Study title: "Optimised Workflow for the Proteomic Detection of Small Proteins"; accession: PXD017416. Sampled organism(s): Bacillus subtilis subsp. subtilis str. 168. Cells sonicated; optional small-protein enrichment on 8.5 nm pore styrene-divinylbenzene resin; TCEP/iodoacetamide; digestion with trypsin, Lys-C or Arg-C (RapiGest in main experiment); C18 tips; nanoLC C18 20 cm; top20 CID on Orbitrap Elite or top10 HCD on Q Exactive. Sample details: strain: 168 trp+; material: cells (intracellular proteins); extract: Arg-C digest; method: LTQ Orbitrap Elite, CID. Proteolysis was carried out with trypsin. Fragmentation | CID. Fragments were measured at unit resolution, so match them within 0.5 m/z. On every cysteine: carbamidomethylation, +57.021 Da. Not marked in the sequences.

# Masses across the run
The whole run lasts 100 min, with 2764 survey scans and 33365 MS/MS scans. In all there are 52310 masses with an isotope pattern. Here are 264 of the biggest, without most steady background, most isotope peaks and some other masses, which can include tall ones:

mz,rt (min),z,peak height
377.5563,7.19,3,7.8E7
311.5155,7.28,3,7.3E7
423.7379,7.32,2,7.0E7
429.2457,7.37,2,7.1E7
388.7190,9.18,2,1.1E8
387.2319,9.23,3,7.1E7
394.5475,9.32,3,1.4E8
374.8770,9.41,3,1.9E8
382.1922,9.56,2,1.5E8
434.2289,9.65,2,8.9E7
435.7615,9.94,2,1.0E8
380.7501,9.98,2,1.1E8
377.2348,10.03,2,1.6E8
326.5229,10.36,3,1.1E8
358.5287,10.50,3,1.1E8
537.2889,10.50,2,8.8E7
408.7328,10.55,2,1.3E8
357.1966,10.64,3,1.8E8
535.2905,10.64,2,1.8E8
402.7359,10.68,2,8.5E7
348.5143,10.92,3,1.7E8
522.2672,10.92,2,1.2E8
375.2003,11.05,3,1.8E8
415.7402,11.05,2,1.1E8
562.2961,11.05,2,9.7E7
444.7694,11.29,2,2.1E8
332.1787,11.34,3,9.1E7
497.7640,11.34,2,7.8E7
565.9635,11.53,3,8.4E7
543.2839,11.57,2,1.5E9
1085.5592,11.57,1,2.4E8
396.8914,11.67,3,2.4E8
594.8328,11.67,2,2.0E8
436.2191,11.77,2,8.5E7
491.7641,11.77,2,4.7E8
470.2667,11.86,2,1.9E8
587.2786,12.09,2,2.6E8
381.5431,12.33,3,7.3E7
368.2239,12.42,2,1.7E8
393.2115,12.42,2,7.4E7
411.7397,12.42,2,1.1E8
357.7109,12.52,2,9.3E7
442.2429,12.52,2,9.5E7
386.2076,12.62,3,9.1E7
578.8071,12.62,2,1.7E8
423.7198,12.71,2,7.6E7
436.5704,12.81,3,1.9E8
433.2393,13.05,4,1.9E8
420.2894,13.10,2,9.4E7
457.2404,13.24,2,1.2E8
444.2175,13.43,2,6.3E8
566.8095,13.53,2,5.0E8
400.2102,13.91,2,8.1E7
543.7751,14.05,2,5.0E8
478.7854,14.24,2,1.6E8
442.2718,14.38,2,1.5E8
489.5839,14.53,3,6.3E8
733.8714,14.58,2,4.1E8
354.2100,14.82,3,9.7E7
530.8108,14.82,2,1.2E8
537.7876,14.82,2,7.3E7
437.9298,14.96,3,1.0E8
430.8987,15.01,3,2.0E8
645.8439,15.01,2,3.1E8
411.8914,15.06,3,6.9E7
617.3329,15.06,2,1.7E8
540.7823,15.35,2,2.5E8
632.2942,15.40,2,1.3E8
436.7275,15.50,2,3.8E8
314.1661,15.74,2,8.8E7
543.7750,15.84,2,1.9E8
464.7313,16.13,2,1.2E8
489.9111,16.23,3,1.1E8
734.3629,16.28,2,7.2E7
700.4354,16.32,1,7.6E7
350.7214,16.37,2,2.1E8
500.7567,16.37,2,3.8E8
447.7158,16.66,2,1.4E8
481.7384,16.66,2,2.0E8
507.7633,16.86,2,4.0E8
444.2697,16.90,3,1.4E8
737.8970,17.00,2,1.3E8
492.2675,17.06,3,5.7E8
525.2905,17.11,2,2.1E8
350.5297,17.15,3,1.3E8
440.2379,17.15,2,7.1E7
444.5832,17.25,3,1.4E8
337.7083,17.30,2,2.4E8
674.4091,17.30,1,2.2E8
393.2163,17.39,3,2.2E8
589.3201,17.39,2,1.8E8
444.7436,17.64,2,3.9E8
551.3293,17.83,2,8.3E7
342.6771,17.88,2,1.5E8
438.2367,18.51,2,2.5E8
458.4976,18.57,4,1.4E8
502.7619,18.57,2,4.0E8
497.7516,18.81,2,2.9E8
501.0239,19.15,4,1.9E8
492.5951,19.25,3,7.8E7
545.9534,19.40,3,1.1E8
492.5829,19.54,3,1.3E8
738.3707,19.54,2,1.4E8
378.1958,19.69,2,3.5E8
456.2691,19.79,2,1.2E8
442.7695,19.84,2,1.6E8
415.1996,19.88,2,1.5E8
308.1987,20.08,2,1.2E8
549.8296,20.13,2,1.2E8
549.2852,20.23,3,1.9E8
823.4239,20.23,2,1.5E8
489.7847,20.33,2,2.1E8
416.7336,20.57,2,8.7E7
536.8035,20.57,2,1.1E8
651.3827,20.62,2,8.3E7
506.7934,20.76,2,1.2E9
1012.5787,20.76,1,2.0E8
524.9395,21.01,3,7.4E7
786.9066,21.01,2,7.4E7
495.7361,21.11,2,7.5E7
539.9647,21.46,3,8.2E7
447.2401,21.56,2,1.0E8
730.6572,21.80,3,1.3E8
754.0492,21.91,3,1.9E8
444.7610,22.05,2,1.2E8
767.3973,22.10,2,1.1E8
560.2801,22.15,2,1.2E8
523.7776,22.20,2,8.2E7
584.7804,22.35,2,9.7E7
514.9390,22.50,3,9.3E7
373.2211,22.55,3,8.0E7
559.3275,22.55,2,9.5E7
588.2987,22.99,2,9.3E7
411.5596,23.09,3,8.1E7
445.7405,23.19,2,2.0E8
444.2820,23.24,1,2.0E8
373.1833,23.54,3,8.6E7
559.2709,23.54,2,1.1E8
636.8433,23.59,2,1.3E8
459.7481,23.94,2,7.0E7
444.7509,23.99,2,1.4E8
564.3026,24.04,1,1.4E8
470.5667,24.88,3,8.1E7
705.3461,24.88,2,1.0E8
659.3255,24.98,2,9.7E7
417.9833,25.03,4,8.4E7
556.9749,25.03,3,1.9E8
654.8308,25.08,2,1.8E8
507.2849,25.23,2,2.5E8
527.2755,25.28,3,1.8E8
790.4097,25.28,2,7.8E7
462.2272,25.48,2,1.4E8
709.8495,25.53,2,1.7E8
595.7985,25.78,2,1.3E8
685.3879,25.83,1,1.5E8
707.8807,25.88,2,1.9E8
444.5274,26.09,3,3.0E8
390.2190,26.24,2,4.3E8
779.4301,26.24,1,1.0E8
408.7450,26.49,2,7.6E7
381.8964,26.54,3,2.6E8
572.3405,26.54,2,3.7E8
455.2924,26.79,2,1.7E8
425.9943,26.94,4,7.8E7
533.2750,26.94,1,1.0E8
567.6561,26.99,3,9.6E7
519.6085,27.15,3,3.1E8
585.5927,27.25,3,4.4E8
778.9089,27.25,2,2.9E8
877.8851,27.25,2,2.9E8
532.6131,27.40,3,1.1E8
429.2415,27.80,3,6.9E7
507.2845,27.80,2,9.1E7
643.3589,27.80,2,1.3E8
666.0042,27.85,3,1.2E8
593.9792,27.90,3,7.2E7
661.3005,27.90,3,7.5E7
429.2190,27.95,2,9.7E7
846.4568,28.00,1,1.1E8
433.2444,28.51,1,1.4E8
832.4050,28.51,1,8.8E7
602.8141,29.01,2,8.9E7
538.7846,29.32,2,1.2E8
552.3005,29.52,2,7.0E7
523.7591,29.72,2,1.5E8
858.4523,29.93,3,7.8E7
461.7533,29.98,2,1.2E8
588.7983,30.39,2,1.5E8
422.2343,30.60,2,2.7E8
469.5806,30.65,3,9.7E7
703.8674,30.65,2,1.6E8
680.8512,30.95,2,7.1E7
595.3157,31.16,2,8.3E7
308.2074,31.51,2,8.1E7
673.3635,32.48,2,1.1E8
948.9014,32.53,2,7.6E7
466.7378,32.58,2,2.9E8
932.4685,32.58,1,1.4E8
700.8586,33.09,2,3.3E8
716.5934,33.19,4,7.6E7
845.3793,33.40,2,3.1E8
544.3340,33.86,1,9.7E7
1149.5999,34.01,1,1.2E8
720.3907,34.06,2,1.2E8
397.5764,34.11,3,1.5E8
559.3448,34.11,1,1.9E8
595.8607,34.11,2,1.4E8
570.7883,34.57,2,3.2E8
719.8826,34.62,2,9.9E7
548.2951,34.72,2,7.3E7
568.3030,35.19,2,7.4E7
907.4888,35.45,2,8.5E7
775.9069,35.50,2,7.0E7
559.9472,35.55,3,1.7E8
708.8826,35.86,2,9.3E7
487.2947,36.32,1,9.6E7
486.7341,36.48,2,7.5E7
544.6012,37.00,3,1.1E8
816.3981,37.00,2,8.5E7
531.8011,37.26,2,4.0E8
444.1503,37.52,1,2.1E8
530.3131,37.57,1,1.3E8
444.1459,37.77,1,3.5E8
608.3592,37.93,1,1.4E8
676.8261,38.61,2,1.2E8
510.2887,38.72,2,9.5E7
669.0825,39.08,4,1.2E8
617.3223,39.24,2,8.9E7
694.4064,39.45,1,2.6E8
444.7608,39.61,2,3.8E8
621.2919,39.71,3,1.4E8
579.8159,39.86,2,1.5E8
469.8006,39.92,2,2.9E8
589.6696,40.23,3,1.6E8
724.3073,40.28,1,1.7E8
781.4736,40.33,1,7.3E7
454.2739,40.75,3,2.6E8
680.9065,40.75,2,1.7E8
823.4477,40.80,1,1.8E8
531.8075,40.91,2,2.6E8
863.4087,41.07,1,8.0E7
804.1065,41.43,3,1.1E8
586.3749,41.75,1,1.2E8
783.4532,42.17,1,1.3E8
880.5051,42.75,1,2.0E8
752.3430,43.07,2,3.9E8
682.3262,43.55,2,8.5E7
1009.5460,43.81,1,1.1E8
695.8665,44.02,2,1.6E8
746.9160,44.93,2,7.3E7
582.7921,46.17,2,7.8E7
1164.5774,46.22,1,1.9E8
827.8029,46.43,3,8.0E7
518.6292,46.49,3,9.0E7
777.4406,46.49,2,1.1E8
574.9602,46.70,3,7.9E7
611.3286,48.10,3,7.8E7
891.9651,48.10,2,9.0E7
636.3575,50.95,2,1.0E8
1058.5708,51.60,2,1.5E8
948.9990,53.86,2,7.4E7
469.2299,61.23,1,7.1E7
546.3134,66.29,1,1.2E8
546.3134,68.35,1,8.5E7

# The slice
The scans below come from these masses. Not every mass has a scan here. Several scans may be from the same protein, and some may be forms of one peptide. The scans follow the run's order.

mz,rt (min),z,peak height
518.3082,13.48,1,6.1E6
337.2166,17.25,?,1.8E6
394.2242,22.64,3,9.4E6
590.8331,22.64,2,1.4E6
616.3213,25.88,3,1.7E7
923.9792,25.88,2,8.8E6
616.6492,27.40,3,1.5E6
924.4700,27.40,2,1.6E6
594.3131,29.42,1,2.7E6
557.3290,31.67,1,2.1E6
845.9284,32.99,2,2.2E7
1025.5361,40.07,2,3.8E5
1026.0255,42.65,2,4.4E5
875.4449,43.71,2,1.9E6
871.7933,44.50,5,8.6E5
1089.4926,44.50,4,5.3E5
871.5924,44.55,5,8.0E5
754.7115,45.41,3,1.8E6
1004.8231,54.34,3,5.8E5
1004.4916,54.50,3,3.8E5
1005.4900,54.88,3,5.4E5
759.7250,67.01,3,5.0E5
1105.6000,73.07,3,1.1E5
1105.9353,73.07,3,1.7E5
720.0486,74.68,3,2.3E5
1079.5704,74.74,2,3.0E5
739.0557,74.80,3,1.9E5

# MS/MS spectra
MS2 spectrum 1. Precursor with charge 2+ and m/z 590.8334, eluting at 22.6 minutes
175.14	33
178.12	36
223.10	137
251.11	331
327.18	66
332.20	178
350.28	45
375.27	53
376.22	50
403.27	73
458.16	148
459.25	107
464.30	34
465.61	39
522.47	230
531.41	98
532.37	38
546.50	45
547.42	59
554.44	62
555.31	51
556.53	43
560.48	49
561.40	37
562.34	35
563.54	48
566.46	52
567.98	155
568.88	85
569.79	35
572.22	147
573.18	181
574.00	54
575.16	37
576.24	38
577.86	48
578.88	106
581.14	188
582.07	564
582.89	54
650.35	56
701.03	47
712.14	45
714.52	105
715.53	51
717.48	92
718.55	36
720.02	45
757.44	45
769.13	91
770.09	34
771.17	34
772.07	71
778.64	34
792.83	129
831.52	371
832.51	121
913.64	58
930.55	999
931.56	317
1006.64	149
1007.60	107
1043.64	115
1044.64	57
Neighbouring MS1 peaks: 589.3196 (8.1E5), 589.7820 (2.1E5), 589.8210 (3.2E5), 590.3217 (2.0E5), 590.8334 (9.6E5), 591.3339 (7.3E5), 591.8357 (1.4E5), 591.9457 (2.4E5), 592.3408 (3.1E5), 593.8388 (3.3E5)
Call: HLVNWKLDR
Reliability: firm
Protein: Transcription antitermination protein NusB (nusB, P54520)
Fragment ions: 175.14 is y1; 223.10 is a2; 251.11 is b2; 332.20 is b3-H2O; 350.28 is b3; 403.27 is y3; 464.30 is b4; 522.47 is y8^2; 531.41 is y4; 532.37 is y4 13C; 582.07 is precursor-H2O^2; 650.35 is b5; 717.48 is y5; 718.55 is y5 13C; 778.64 is b6; 831.52 is y6; 832.51 is y6 13C; 913.64 is y7-NH3; 930.55 is y7; 931.56 is y7 13C; 1006.64 is b8; 1007.60 is b8 13C; 1043.64 is y8; 1044.64 is y8 13C

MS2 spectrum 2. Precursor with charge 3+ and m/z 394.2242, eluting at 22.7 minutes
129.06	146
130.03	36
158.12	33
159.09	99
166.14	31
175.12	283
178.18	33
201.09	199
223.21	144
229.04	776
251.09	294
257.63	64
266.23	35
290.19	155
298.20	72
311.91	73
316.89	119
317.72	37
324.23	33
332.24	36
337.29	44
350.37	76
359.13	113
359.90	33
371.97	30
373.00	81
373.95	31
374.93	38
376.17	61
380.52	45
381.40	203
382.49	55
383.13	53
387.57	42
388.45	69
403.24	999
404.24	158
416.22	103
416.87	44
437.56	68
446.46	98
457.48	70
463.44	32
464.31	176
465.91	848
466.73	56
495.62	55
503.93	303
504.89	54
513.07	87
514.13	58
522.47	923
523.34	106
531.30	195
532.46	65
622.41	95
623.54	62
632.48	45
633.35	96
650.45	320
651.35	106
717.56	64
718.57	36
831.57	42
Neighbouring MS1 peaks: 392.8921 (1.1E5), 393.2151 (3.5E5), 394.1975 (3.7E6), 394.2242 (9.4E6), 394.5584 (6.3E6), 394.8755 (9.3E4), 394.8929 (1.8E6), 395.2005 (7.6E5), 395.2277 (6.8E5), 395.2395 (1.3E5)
Same neutral mass as scan 1, at another charge and at about the same time. Shared peaks include that scan's b4, b5, y1, y3, y4, y5, y6 and y8^2.
Call: HLVNWKLDR
Reliability: firm
Protein: Transcription antitermination protein NusB (nusB, P54520)
Fragment ions: 158.12 is y1-NH3; 159.09 is immonium W; 175.12 is y1; 223.21 is a2; 251.09 is b2; 266.23 is y4^2; 290.19 is y2; 316.89 is b5-H2O^2; 332.24 is b3-H2O; 359.13 is y5^2; 403.24 is y3; 404.24 is y3 13C; 416.22 is y6^2; 446.46 is b7^2; 464.31 is b4; 465.91 is y7^2; 503.93 is b8^2; 522.47 is y8^2; 531.30 is y4; 532.46 is y4 13C; 633.35 is b5-NH3; 650.45 is b5; 651.35 is b5 13C; 717.56 is y5; 718.57 is y5 13C; 831.57 is y6

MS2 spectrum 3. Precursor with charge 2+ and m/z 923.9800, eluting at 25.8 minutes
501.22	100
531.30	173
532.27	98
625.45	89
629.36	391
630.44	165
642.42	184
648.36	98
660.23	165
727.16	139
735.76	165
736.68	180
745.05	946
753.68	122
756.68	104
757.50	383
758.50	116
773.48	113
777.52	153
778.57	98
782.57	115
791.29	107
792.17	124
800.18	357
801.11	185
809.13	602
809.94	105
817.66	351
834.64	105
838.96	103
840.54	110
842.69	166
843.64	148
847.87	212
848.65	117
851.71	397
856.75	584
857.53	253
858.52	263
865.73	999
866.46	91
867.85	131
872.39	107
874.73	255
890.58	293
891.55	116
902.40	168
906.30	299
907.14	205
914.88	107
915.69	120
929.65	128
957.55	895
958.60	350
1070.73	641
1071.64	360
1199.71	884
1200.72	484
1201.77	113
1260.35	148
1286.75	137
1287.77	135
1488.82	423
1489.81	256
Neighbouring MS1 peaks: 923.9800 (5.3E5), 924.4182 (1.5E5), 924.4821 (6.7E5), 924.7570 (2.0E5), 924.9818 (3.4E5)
Call: RENTKQTVLESSDQLV
Reliability: firm
Protein: N5-carboxyaminoimidazole ribonucleotide mutase (purE, P12044)
Fragment ions: 501.22 is b4; 629.36 is b5; 630.44 is b5 13C; 648.36 is y6; 745.05 is b13^2; 757.50 is b6; 758.50 is b6 13C; 777.52 is y7; 778.57 is y7 13C; 809.13 is b14^2; 840.54 is b7-H2O; 858.52 is b7; 865.73 is b15^2; 890.58 is y8; 891.55 is y8 13C; 957.55 is b8; 958.60 is b8 13C; 1070.73 is b9; 1071.64 is b9 13C; 1199.71 is b10; 1200.72 is b10 13C; 1286.75 is b11; 1287.77 is b11 13C; 1488.82 is b13; 1489.81 is b13 13C

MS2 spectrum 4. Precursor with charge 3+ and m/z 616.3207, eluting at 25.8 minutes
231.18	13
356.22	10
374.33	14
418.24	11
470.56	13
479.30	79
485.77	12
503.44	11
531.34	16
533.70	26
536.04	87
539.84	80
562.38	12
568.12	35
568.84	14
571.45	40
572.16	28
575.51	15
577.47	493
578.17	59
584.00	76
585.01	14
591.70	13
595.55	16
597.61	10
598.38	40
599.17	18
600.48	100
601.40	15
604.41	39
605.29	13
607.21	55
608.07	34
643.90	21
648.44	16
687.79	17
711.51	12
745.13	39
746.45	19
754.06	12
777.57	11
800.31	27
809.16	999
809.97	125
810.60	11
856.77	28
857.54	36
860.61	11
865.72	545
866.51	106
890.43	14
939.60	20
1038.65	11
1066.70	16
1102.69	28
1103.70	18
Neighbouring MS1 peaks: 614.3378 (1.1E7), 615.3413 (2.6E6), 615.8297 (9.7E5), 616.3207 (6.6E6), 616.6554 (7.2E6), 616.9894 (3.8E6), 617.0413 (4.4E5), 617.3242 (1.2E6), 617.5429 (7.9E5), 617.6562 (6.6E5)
Same neutral mass as scan 3, at another charge and at about the same time. Shared peaks include that scan's b13^2, b14^2 and b15^2.
Call: RENTKQTVLESSDQLV
Reliability: firm
Protein: N5-carboxyaminoimidazole ribonucleotide mutase (purE, P12044)
Fragment ions: 479.30 is b8^2; 536.04 is b9^2; 539.84 is b14^3; 577.47 is b15^3; 600.48 is b10^2; 643.90 is b11^2; 745.13 is b13^2; 809.16 is b14^2; 865.72 is b15^2; 939.60 is b8-H2O

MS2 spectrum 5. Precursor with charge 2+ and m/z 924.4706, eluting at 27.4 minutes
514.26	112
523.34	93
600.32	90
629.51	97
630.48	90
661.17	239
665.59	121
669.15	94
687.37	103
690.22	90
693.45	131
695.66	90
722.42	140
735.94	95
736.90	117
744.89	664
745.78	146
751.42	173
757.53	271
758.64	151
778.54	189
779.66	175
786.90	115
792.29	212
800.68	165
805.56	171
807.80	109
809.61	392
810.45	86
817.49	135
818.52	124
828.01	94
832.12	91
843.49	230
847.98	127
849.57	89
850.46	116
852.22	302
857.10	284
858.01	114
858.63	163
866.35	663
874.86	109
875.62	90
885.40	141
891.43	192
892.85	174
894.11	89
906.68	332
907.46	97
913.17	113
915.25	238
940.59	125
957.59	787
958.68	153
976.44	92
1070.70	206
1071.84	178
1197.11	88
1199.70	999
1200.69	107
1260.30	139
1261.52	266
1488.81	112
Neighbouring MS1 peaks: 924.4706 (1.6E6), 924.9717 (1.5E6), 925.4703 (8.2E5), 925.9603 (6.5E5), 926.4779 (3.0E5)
Relative to scan 3, the neutral mass is about 0.98 Da heavier. Shared peaks include scan 3's b6, b7, b8, b9, b10, b13, b13^2 and b14^2.
Call: RENTKQTVLESSDQ(+0.98)LV
Reliability: firm
Protein: N5-carboxyaminoimidazole ribonucleotide mutase (purE, P12044)
Fragment ions: 629.51 is b5; 744.89 is b13^2; 757.53 is b6; 758.64 is b6 13C; 778.54 is y7; 809.61 is b14^2; 858.63 is b7; 866.35 is b15^2; 891.43 is y8; 940.59 is b8-NH3; 957.59 is b8; 958.68 is b8 13C; 1070.70 is b9; 1071.84 is b9 13C; 1199.70 is b10; 1200.69 is b10 13C; 1488.81 is b13

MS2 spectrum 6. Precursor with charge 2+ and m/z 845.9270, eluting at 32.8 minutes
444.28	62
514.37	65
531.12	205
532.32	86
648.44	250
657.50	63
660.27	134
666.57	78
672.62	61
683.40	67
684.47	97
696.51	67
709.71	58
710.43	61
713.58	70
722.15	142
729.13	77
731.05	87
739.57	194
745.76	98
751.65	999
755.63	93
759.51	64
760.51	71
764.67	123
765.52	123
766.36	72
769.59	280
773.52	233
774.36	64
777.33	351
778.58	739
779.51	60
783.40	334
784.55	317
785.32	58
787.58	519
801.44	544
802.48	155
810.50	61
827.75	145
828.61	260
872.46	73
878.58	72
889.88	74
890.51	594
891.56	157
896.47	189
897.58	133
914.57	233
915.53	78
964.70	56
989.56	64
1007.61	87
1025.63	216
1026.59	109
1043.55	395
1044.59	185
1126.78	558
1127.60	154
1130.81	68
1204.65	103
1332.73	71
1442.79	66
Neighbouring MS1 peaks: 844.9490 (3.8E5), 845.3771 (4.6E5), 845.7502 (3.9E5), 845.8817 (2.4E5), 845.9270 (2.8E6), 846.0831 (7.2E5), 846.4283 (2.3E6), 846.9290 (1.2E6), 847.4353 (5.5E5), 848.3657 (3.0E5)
Relative to scan 3, this peptide measures about 156.11 Da lighter. Shared peaks include that scan's y6, y7 and y8. Moved by the same mass, divided by the ion's charge: that scan's b8 to 801.44 (b7 here), b9 to 914.57 (b8 here), b10 to 1043.55 (b9 here), b13 to 1332.73 (b12 here), b14^2 to 731.05 (b13^2 here).
Call: ENTKQTVLESSDQLV
Reliability: firm
Protein: N5-carboxyaminoimidazole ribonucleotide mutase (purE, P12044)
Fragment ions: 648.44 is y6; 684.47 is b6-H2O; 731.05 is b13^2; 759.51 is y7-H2O; 760.51 is y7-NH3; 777.33 is y7; 783.40 is b7-H2O; 787.58 is b14^2; 801.44 is b7; 802.48 is b7 13C; 872.46 is y8-H2O; 890.51 is y8; 891.56 is y8 13C; 896.47 is b8-H2O; 897.58 is b8-H2O 13C; 914.57 is b8; 915.53 is b8 13C; 989.56 is y9; 1025.63 is b9-H2O; 1043.55 is b9; 1044.59 is b9 13C; 1332.73 is b12; 1442.79 is b13-H2O

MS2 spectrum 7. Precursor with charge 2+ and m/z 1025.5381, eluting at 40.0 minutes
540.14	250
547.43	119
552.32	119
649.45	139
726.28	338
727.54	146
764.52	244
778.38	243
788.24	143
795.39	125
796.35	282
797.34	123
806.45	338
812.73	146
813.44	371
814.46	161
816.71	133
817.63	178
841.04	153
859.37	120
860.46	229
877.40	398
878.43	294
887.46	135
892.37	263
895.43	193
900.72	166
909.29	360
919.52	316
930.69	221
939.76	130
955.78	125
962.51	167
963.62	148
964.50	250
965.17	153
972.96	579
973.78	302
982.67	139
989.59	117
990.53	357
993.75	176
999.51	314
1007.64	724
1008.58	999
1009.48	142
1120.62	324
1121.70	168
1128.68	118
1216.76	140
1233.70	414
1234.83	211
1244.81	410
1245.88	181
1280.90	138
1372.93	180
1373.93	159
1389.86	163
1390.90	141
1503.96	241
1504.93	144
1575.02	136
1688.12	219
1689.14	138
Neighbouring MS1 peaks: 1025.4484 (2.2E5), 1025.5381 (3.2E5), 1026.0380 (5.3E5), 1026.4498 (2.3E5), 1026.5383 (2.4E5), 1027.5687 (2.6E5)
Call: ATKFVNGVLSNIKSDIEQS
Reliability: firm
Protein: Transcription antitermination protein NusB (nusB, P54520)
Fragment ions: 547.43 is b5; 806.45 is y7; 817.63 is b8; 909.29 is b17^2; 919.52 is y8; 930.69 is b9; 939.76 is y17^2; 1120.62 is y10; 1121.70 is y10 13C; 1216.76 is a12 or y11-NH3; 1233.70 is y11; 1234.83 is y11 13C; 1244.81 is b12; 1245.88 is b12 13C; 1372.93 is b13; 1373.93 is b13 13C; 1389.86 is y13; 1390.90 is y13 13C; 1503.96 is y14; 1504.93 is y14 13C; 1575.02 is b15; 1688.12 is b16; 1689.14 is b16 13C

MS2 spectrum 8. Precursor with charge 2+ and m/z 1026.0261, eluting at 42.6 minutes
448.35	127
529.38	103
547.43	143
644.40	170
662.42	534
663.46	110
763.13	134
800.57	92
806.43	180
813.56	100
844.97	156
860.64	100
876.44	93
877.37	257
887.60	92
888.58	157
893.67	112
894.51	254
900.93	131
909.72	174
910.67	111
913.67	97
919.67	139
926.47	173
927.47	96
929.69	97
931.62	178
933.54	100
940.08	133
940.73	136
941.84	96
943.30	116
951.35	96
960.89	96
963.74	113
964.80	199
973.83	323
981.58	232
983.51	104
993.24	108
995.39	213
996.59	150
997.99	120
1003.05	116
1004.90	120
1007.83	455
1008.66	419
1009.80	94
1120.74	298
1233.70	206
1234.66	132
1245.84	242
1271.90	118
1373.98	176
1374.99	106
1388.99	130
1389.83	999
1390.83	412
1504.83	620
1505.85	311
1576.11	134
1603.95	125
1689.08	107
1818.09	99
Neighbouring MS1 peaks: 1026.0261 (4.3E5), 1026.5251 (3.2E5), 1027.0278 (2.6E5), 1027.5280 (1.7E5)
Compared with scan 7, this peptide measures about 0.98 Da heavier. The peaks in common include scan 7's b5, b17^2, y7, y8, y10, y11, y13 and y17^2.
Call: ATKFVN(+0.98)GVLSNIKSDIEQS
Reliability: firm
Protein: Transcription antitermination protein NusB (nusB, P54520)
Fragment ions: 448.35 is b4; 529.38 is b5-H2O; 547.43 is b5; 644.40 is b6-H2O; 662.42 is b6; 663.46 is b6 13C; 800.57 is b8-H2O; 806.43 is y7; 909.72 is b17^2; 913.67 is b9-H2O; 919.67 is y8; 931.62 is b9; 940.08 is y17^2; 973.83 is b18^2; 1120.74 is y10; 1233.70 is y11; 1234.66 is y11 13C; 1245.84 is b12; 1373.98 is b13; 1374.99 is b13 13C; 1389.83 is y13; 1390.83 is y13 13C; 1504.83 is y14; 1505.85 is y14 13C; 1603.95 is y15; 1689.08 is b16; 1818.09 is b17

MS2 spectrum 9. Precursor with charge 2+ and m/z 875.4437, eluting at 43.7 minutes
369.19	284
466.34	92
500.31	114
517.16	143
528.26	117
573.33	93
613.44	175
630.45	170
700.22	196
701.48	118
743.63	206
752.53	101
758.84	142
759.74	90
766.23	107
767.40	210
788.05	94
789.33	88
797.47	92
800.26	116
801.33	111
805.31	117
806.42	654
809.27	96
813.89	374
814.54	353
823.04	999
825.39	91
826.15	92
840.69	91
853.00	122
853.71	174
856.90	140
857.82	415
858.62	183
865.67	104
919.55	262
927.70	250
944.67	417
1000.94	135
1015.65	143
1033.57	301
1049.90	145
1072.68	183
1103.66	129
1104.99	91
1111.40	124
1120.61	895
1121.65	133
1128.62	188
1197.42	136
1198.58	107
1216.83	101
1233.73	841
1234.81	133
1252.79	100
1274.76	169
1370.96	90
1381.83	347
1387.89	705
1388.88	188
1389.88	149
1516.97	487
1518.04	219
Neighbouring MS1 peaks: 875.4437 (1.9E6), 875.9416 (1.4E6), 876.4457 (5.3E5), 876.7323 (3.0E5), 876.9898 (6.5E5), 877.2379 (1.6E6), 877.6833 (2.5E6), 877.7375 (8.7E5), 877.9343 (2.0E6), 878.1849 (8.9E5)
Against scan 7, this peptide measures about 300.19 Da lighter. Shared peaks include that scan's y7, y8, y10 and y11. Moved by the same mass: that scan's b9 to 630.45 (b6 here), b12 to 944.67 (b9 here), b13 to 1072.68 (b10 here), b15 to 1274.76 (b12 here), b16 to 1387.89 (b13 here).
Call: FVNGVLSNIKSDIEQS
Reliability: firm
Protein: Transcription antitermination protein NusB (nusB, P54520)
Fragment ions: 500.31 is b5-NH3; 573.33 is y5-H2O; 613.44 is b6-NH3; 630.45 is b6; 752.53 is y14^2; 806.42 is y7; 823.04 is b15^2; 919.55 is y8; 944.67 is b9; 1033.57 is y9; 1072.68 is b10; 1120.61 is y10; 1121.65 is y10 13C; 1233.73 is y11; 1234.81 is y11 13C; 1274.76 is b12; 1387.89 is b13; 1388.88 is b13 13C; 1516.97 is b14; 1518.04 is b14 13C

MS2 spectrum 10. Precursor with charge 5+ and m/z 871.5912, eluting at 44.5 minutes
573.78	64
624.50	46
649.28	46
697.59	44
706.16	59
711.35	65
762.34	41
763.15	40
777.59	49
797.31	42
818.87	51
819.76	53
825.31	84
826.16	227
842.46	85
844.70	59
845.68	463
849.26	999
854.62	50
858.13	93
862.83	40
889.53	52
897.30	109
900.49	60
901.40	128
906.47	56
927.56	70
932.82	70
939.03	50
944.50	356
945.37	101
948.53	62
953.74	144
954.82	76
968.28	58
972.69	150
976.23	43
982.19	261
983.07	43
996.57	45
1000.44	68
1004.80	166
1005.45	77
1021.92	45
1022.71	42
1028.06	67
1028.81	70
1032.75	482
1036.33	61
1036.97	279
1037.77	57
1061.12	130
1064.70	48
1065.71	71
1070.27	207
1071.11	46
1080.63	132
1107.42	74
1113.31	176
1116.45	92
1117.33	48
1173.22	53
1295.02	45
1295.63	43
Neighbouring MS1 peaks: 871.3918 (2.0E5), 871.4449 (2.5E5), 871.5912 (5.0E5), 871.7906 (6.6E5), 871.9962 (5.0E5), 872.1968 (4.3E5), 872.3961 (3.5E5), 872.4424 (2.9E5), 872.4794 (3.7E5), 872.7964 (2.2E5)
Call: LPQEAVNHQETYLNQDELTSHIQ(+0.98)AYDEQMSEYMNKR
Reliability: tentative
Also possible: LPQEAVNHQETYLNQDELTSHIQAYDEQ(+0.98)MSEYMNKR (speculative)
Same sequence; the site is what is uncertain.
Protein: FMN reductase [NAD(P)H] (nfrA2, P94424), if the peptide is right
Fragment ions (top candidate): 711.35 is y5; 889.53 is b8; 927.56 is y7; 944.50 is y23^3; 982.19 is y24^3; 1000.44 is b9-NH3; 1070.27 is y26^3; 1116.45 is y18^2; 1173.22 is y19^2; 1295.02 is y21^2

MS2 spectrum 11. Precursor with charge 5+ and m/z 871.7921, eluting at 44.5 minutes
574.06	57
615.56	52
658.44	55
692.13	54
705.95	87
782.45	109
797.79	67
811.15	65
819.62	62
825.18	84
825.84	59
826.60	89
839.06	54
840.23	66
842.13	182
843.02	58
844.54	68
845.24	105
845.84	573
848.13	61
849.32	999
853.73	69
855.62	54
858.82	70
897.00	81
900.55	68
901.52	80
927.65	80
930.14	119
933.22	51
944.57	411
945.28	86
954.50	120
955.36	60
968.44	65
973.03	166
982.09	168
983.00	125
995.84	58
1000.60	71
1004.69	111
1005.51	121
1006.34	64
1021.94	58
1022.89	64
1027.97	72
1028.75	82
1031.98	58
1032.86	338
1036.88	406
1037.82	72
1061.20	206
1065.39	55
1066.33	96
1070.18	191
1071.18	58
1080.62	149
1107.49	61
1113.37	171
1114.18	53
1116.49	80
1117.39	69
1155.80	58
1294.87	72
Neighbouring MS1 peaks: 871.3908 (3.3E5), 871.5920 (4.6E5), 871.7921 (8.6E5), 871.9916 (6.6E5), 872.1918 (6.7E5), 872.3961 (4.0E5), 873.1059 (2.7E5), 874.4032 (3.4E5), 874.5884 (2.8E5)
Call: LPQEAVNHQETYLNQDELTSHIQ(+0.98)AYDEQ(+0.98)MSEYMNKR
Reliability: speculative
Also possible: LPQEAVN(+0.98)HQETYLNQDELTSHIQAYDEQMSEYMNKR at M+1 (speculative); LPQEAVNHQETYLNQDELTSHIQ(+0.98)AYDEQMSEYMNKR at M+1 (speculative)
Protein: FMN reductase [NAD(P)H] (nfrA2, P94424), if the peptide is right
Fragment ions (top candidate): 705.95 is b12^2; 954.50 is y15^2; 1005.51 is b17^2; 1036.88 is y25^3

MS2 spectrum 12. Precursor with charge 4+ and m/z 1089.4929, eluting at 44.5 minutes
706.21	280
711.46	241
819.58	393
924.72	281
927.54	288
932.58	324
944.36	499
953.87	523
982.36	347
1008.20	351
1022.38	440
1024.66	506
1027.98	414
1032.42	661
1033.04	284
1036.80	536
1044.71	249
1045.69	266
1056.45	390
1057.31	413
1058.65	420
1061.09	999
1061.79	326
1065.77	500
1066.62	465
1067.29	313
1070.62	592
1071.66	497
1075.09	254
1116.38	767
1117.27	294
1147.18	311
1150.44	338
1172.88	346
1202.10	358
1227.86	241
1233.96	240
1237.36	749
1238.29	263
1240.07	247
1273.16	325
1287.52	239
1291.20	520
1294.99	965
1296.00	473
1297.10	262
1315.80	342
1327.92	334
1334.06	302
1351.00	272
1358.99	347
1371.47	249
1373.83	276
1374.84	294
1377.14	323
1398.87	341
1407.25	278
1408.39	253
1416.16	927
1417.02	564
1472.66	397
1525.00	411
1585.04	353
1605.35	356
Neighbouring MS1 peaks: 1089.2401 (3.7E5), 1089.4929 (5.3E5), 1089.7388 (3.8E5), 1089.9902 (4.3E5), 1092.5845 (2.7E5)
Call: LPQEAVNHQETYLNQDELTSHIQ(+0.98)AYDEQMSEYMNKR at M+1
Reliability: speculative
Also possible: LPQEAVNHQ(+0.98)ETYLNQDELTSHIQ(+0.98)AYDEQMSEYMNKR (speculative); LPQ(+0.98)EAVNHQETYLNQDELTSHIQ(+0.98)AYDEQMSEYMNKR (speculative); LPQEAVN(+0.98)HQETYLNQDELTSHIQ(+0.98)AYDEQMSEYMNKR (speculative)
Protein: FMN reductase [NAD(P)H] (nfrA2, P94424), if the peptide is right
Fragment ions (top candidate): 706.21 is b12^2; 711.46 is y5; 927.54 is y7; 982.36 is y24^3; 1036.80 is y25^3; 1058.65 is y8; 1116.38 is y18^2; 1237.36 is y20^2; 1294.99 is y21^2; 1315.80 is y10; 1358.99 is y22^2; 1407.25 is y23-H2O^2; 1416.16 is y23^2; 1472.66 is y24^2; 1585.04 is b27^2

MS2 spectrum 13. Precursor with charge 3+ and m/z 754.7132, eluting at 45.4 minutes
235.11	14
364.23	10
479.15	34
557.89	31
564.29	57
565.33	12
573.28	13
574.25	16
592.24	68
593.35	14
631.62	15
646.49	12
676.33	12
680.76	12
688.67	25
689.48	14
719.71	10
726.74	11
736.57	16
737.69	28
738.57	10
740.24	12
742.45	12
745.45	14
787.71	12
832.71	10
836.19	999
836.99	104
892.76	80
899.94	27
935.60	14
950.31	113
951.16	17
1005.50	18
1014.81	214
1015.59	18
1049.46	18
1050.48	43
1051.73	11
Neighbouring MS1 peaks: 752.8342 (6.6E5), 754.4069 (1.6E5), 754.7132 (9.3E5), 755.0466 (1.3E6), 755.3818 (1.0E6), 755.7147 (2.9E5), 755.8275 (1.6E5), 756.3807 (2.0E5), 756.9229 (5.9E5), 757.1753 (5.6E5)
Call: YAEDIPVNVSMNEAIELAKR
Reliability: good
Protein: Transcription antitermination protein NusB (nusB, P54520)
Fragment ions: 479.15 is b4; 557.89 is y15^3; 564.29 is a5; 592.24 is b5; 593.35 is b5 13C; 737.69 is y13^2; 836.19 is y15^2; 892.76 is y16^2; 950.31 is y17^2; 1014.81 is y18^2; 1050.48 is y19^2

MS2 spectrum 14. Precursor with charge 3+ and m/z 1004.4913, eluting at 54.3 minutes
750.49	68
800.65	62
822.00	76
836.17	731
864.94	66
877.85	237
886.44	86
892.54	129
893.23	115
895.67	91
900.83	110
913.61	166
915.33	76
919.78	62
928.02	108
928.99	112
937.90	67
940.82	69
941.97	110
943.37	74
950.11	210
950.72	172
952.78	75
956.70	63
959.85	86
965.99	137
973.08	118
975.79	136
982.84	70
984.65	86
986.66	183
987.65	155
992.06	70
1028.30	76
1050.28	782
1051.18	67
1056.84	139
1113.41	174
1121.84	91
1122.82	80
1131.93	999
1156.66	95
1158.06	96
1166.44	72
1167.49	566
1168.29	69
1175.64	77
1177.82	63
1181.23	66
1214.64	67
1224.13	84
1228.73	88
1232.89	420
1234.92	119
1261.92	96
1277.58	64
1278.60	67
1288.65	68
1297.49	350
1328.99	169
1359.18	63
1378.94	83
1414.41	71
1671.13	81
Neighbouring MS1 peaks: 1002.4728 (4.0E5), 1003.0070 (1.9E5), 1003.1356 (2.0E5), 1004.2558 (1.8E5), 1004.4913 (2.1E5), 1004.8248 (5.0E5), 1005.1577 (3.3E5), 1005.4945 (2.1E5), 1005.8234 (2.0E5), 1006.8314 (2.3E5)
Relative to scan 13, the neutral mass is about 749.33 Da heavier. Recurring here: scan 13's y15^2, y16^2, y17^2 and y19^2.
Call: LAAYEMAYAEDIPVNVSMNEAIELAKR
Reliability: firm
Protein: Transcription antitermination protein NusB (nusB, P54520)
Fragment ions: 750.49 is b7; 800.65 is y7; 836.17 is y15^2; 892.54 is y16^2; 913.61 is b8 or y24-H2O^3; 943.37 is y25^3; 950.11 is y17^2; 984.65 is b9; 1050.28 is y19^2; 1113.41 is b10; 1131.93 is y20^2; 1156.66 is y10-H2O; 1158.06 is y21-H2O^2; 1167.49 is y21^2; 1232.89 is y22^2; 1297.49 is y23^2; 1378.94 is y24^2; 1414.41 is y25^2; 1671.13 is y15

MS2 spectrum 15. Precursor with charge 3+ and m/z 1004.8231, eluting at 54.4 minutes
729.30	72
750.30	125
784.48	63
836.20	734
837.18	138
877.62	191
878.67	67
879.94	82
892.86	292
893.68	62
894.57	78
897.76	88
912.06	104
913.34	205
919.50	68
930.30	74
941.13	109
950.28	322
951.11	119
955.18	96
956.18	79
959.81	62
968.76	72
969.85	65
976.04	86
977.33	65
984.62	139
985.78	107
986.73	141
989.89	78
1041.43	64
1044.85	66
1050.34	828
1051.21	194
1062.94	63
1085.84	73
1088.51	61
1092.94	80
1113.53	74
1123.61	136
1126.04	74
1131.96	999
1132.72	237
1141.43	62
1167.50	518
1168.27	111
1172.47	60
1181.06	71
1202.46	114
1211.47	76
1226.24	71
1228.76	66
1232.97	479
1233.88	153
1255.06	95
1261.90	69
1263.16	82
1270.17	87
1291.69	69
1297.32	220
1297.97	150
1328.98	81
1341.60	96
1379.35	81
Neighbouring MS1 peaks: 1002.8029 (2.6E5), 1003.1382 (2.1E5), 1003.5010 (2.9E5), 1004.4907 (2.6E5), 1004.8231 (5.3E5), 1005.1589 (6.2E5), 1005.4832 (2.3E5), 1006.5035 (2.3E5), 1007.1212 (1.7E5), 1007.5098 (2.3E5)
Call: LAAYEMAYAEDIPVNVSMN(+0.98)EAIELAKR
Reliability: tentative
Also possible: LAAYEMAYAEDIPVN(+0.98)VSMNEAIELAKR (speculative)
Same sequence; the site is what is uncertain.
Protein: Transcription antitermination protein NusB (nusB, P54520), if the peptide is right
Fragment ions (top candidate): 750.30 is b7; 836.20 is y15^2; 892.86 is y16^2; 913.34 is b8; 919.50 is b17^2; 950.28 is y17^2; 976.04 is b18-H2O^2; 1050.34 is y19^2; 1113.53 is b10; 1131.96 is y20^2; 1167.50 is y21^2; 1232.97 is y22^2; 1297.97 is y23^2; 1341.60 is b12; 1379.35 is y24^2

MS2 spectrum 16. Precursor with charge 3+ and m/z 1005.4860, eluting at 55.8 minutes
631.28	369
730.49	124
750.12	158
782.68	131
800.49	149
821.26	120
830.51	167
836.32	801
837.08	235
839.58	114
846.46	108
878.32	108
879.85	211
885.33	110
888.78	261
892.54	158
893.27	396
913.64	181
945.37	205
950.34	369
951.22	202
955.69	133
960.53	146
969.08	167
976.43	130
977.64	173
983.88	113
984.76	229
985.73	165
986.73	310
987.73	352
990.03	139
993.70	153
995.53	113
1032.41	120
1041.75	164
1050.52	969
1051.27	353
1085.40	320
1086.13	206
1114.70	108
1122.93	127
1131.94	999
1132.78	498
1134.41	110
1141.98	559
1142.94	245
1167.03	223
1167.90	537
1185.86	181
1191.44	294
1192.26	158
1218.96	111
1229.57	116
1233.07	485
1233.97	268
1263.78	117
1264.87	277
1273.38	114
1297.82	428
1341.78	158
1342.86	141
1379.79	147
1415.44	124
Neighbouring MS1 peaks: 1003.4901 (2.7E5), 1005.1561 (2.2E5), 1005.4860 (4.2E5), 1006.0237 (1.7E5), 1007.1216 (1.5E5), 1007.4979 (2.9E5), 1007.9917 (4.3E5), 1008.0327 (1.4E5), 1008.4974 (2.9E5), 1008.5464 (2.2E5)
Call: LAAYEMAYAEDIPVN(+0.98)VSMNEAIELAKR at M+2
Reliability: fair
Also possible: LAAYEMAYAEDIPVNVSMN(+0.98)EAIELAKR at M+2 (speculative)
Protein: Transcription antitermination protein NusB (nusB, P54520)
Fragment ions (top candidate): 631.28 is y11^2; 800.49 is y7; 836.32 is y15^2; 893.27 is y16^2; 950.34 is y17^2; 1050.52 is y19^2; 1131.94 is y20^2; 1167.90 is y21^2; 1233.07 is y22^2; 1263.78 is b23^2; 1297.82 is y23^2; 1341.78 is b12; 1342.86 is b12 13C

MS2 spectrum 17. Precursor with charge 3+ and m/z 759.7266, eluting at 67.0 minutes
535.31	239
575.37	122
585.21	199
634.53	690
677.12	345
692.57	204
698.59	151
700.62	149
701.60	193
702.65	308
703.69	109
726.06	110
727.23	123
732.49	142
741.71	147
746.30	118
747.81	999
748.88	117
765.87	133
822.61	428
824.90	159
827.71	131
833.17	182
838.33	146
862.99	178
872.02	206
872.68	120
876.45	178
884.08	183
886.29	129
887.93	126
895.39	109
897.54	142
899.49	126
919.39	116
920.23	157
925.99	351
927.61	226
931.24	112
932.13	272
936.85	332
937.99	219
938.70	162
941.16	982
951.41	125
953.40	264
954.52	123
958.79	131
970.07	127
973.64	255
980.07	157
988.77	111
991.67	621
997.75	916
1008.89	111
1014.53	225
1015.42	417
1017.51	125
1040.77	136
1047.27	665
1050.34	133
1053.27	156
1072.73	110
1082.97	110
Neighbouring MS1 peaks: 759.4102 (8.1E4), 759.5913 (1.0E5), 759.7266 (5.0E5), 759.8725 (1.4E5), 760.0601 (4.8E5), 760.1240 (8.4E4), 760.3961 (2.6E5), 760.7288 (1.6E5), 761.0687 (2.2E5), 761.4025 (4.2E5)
Call: LAVLSEDVMKTVDEIVESTAK
Reliability: firm
Protein: Phosphoglucomutase (pgcA, P18159)
Fragment ions: 634.53 is y6; 701.60 is b13^2; 726.06 is y13^2; 747.81 is y7; 748.88 is y7 13C; 822.61 is b15^2; 827.71 is b8; 833.17 is y15^2; 872.02 is b16^2; 876.45 is y8; 897.54 is y16^2; 936.85 is b17^2; 941.16 is y17^2; 980.07 is b18^2; 991.67 is y9; 997.75 is y18^2; 1047.27 is y19^2; 1082.97 is y20^2

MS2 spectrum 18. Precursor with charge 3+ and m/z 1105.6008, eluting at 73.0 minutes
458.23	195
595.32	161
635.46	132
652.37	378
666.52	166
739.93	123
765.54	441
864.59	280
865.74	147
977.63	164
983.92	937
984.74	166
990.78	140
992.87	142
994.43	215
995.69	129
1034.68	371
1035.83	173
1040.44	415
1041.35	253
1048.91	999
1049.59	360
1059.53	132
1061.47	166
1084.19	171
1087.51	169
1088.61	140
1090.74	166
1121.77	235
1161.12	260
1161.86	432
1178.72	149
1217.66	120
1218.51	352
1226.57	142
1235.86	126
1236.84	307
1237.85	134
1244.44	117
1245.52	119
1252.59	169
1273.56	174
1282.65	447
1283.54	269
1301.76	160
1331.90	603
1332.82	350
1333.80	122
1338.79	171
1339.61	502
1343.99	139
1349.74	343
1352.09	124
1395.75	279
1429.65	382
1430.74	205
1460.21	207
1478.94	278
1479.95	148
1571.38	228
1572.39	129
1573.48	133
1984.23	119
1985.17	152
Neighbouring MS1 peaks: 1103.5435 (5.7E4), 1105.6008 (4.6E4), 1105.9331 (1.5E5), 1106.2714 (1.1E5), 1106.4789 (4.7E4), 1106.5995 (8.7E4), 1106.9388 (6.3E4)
Call: GNPQELIELLELPKYVFPLSGLVIGHPADR
Reliability: firm
Protein: FMN reductase [NAD(P)H] (nfrA2, P94424)
Fragment ions: 458.23 is y4; 595.32 is y5; 635.46 is y6-NH3; 652.37 is y6; 666.52 is y13^2; 739.93 is y14^2; 765.54 is y7; 864.59 is y8; 865.74 is y8 13C; 977.63 is y9; 983.92 is y18^2; 992.87 is b17^2; 1034.68 is y10; 1035.83 is y10 13C; 1040.44 is y19^2; 1048.91 is y28^3; 1090.74 is b10-NH3; 1121.77 is y11; 1226.57 is b22^2; 1236.84 is b11; 1237.85 is b11 13C; 1273.56 is y23-H2O^2; 1282.65 is y23^2; 1331.90 is y13; 1332.82 is y13 13C; 1338.79 is y24^2; 1349.74 is b12; 1352.09 is b25-H2O^2; 1395.75 is y25^2; 1429.65 is b26^2; 1460.21 is y26^2; 1478.94 is y14; 1479.95 is y14 13C; 1984.23 is b17; 1985.17 is b17 13C

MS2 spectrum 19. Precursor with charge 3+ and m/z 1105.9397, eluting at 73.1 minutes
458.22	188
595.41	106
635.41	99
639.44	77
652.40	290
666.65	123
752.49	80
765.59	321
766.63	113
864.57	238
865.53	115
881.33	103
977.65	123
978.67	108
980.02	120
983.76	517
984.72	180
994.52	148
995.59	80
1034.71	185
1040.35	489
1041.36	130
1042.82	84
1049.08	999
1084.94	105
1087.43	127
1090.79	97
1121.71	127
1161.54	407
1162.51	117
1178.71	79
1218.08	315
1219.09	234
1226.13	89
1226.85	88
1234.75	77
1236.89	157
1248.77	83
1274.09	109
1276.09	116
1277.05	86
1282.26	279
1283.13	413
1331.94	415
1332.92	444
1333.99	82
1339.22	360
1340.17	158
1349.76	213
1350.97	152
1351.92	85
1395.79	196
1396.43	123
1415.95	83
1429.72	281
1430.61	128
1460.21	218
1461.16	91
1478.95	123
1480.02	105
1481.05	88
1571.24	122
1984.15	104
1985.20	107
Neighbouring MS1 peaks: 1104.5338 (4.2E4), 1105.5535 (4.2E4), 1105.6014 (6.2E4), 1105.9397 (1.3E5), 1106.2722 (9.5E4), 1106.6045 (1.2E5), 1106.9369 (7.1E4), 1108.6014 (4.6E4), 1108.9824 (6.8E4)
Call: GNPQELIELLELPKYVFPLSGLVIGHPADR at M+1
Reliability: firm
Protein: FMN reductase [NAD(P)H] (nfrA2, P94424)
Fragment ions: 458.22 is y4; 595.41 is y5; 635.41 is y6-NH3; 639.44 is b6; 652.40 is y6; 666.65 is y13^2; 752.49 is b7; 765.59 is y7; 766.63 is y7 13C; 864.57 is y8; 865.53 is y8 13C; 881.33 is b8; 977.65 is y9; 983.76 is y18^2; 994.52 is b9; 995.59 is b9 13C; 1034.71 is y10; 1040.35 is y19^2; 1049.08 is y28^3; 1090.79 is b10-NH3; 1121.71 is y11; 1161.54 is y21^2; 1218.08 is y22^2; 1226.13 is b22^2; 1234.75 is y12; 1236.89 is b11; 1276.09 is b23^2; 1282.26 is y23^2; 1331.94 is y13; 1339.22 is y24^2; 1349.76 is b12; 1395.79 is y25^2; 1429.72 is b26^2 or b13-NH3; 1460.21 is y26^2; 1478.95 is y14; 1480.02 is y14 13C; 1571.24 is b29^2; 1984.15 is b17; 1985.20 is b17 13C

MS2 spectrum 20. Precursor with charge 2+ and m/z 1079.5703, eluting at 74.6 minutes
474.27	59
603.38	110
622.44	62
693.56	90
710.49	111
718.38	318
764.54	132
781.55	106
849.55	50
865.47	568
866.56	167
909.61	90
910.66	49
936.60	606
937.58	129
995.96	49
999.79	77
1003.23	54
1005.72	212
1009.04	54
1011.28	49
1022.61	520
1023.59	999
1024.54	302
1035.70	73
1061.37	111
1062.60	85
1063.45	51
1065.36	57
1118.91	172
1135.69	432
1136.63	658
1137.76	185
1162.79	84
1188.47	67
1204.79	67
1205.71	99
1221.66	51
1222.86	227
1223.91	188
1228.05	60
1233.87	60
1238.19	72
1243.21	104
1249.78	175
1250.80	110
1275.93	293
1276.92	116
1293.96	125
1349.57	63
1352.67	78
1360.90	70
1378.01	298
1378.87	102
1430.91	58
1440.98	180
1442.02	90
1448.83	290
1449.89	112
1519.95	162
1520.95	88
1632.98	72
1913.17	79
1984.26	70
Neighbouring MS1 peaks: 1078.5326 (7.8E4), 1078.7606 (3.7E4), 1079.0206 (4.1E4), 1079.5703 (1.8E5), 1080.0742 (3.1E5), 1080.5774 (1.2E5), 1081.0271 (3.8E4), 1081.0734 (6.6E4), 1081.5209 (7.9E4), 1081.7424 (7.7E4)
Call: AVNAGLLAAQILSAFDEDLAR
Reliability: firm
Protein: N5-carboxyaminoimidazole ribonucleotide mutase (purE, P12044)
Fragment ions: 474.27 is y4; 603.38 is y5; 622.44 is b7-NH3; 693.56 is b8-NH3; 710.49 is b8; 718.38 is y6; 764.54 is b9-NH3; 781.55 is b9; 865.47 is y7; 866.56 is y7 13C; 909.61 is b10; 910.66 is b10 13C; 936.60 is y8; 937.58 is y8 13C; 1005.72 is b11-NH3; 1022.61 is b11; 1023.59 is y9; 1024.54 is y9 13C; 1135.69 is b12; 1136.63 is y10; 1137.76 is y10 13C; 1204.79 is b13-H2O; 1205.71 is b13-NH3; 1222.86 is b13; 1223.91 is b13 13C; 1249.78 is y11; 1250.80 is y11 13C; 1275.93 is b14-H2O; 1276.92 is b14-H2O 13C; 1293.96 is b14; 1360.90 is y12-NH3; 1378.01 is y12; 1378.87 is y12 13C; 1430.91 is y13-H2O; 1440.98 is b15; 1442.02 is b15 13C; 1448.83 is y13; 1449.89 is y13 13C; 1519.95 is y14; 1520.95 is y14 13C; 1632.98 is y15; 1913.17 is b19; 1984.26 is b20

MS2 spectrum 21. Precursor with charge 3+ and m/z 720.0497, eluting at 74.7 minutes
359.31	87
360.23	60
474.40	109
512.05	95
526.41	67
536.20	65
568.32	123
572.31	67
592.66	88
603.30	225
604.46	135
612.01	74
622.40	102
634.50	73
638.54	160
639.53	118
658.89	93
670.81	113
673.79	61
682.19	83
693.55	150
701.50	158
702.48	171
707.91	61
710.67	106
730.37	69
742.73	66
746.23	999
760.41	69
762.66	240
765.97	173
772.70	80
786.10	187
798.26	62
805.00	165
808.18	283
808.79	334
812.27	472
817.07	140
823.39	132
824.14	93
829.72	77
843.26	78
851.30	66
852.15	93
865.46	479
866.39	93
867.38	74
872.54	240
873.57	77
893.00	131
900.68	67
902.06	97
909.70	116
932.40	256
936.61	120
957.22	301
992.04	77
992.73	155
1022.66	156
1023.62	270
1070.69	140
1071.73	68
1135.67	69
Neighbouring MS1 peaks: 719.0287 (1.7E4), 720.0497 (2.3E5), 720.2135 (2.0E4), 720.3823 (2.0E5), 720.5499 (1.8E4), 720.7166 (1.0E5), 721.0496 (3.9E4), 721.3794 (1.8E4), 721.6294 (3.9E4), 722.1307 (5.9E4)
Same neutral mass as scan 20, in a different charge state and at about the same time. Recurring here: scan 20's b10, b11, b12, y4, y5, y7, y8 and y9.
Call: AVNAGLLAAQILSAFDEDLAR
Reliability: firm
Protein: N5-carboxyaminoimidazole ribonucleotide mutase (purE, P12044)
Fragment ions: 359.31 is y3; 474.40 is y4; 512.05 is b11^2; 526.41 is b6; 568.32 is b12^2; 603.30 is y5; 612.01 is b13^2; 622.40 is b7-NH3; 638.54 is b14-H2O^2; 760.41 is y14^2; 817.07 is y15^2; 843.26 is b17^2; 865.46 is y7; 866.39 is y7 13C; 900.68 is b18^2; 902.06 is y17^2; 909.70 is b10; 936.61 is y8; 957.22 is b19^2; 992.73 is b20^2; 1022.66 is b11; 1023.62 is y9; 1135.67 is b12

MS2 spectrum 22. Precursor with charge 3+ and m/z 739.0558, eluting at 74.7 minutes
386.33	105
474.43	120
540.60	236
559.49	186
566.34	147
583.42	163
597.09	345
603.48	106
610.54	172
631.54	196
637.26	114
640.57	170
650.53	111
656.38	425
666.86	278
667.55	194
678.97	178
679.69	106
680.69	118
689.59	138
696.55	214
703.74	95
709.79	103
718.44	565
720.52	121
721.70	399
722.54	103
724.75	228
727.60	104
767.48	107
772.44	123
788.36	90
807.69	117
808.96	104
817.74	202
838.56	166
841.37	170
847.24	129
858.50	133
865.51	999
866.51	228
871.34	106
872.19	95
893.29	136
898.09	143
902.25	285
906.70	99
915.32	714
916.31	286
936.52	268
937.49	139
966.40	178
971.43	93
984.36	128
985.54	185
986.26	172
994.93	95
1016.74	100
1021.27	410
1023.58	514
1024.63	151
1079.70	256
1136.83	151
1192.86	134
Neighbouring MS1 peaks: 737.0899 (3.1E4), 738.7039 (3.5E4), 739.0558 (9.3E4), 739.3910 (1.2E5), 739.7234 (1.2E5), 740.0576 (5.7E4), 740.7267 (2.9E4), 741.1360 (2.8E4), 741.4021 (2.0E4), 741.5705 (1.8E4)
Relative to scan 21, this peptide measures about 57.02 Da heavier. Recurring here: scan 21's y4, y5, y7, y8, y9 and y17^2. Shifted by that mass, divided by the ion's charge: that scan's b6 to 583.42 (b7 here), b11^2 to 540.60 (b12^2 here), b12 to 1192.86 (b13 here), b12^2 to 597.09 (b13^2 here), b13^2 to 640.57 (b14^2 here).
Call: GAVNAGLLAAQILSAFDEDLAR
Reliability: firm
Protein: N5-carboxyaminoimidazole ribonucleotide mutase (purE, P12044)
Fragment ions: 474.43 is y4; 540.60 is b12^2; 566.34 is b7-NH3; 583.42 is b7; 597.09 is b13^2; 603.48 is y5; 640.57 is b14^2; 689.59 is y12^2; 696.55 is b8; 718.44 is y6; 767.48 is b9; 838.56 is b10; 865.51 is y7; 866.51 is y7 13C; 902.25 is y17^2; 936.52 is y8; 937.49 is y8 13C; 985.54 is b20^2 or y19-H2O^2; 1021.27 is b21^2; 1023.58 is y9; 1024.63 is y9 13C; 1079.70 is b12 or y21^2; 1192.86 is b13

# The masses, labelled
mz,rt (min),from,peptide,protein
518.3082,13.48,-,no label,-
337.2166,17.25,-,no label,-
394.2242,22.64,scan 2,HLVNWKLDR,nusB
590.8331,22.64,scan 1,HLVNWKLDR,nusB
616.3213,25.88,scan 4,RENTKQTVLESSDQLV,purE
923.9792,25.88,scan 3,RENTKQTVLESSDQLV,purE
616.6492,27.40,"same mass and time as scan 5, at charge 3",RENTKQTVLESSDQ(+0.98)LV,purE
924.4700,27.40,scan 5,RENTKQTVLESSDQ(+0.98)LV,purE
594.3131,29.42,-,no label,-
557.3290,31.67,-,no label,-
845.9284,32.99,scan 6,ENTKQTVLESSDQLV,purE
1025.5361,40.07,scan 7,ATKFVNGVLSNIKSDIEQS,nusB
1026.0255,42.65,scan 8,ATKFVN(+0.98)GVLSNIKSDIEQS,nusB
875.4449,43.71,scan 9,FVNGVLSNIKSDIEQS,nusB
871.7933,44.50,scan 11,LPQEAVNHQETYLNQDELTSHIQ(+0.98)AYDEQ(+0.98)MSEYMNKR (only a guess),"nfrA2, if the peptide is right"
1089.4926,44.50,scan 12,LPQEAVNHQETYLNQDELTSHIQ(+0.98)AYDEQMSEYMNKR at M+1 (only a guess),"nfrA2, if the peptide is right"
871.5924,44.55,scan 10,LPQEAVNHQETYLNQDELTSHIQ(+0.98)AYDEQMSEYMNKR (uncertain),"nfrA2, if the peptide is right"
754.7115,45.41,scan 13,YAEDIPVNVSMNEAIELAKR,nusB
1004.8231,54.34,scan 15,LAAYEMAYAEDIPVNVSMN(+0.98)EAIELAKR (only a guess),"nusB, if the peptide is right"
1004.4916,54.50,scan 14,LAAYEMAYAEDIPVNVSMNEAIELAKR,nusB
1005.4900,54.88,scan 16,LAAYEMAYAEDIPVN(+0.98)VSMNEAIELAKR at M+2 (uncertain),nusB
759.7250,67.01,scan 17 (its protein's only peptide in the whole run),LAVLSEDVMKTVDEIVESTAK,pgcA (rests on one peptide)
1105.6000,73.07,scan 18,GNPQELIELLELPKYVFPLSGLVIGHPADR,nfrA2
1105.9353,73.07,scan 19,GNPQELIELLELPKYVFPLSGLVIGHPADR at M+1,nfrA2
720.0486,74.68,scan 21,AVNAGLLAAQILSAFDEDLAR,purE
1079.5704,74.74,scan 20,AVNAGLLAAQILSAFDEDLAR,purE
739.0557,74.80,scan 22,GAVNAGLLAAQILSAFDEDLAR,purE

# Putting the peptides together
- Scans 1, 2, 7, 8, 9, 13, 14 and 16: 5 peptides of Transcription antitermination protein NusB (nusB, P54520). These scans cover residues 62-70, 81-107 and 113-131 of its 131 residues. Scan 15 may belong here too.
- Scans 3, 4, 5, 6, 20, 21 and 22: 4 peptides of N5-carboxyaminoimidazole ribonucleotide mutase (purE, P12044). These scans cover residues 120-141 and 147-162 of its 162 residues.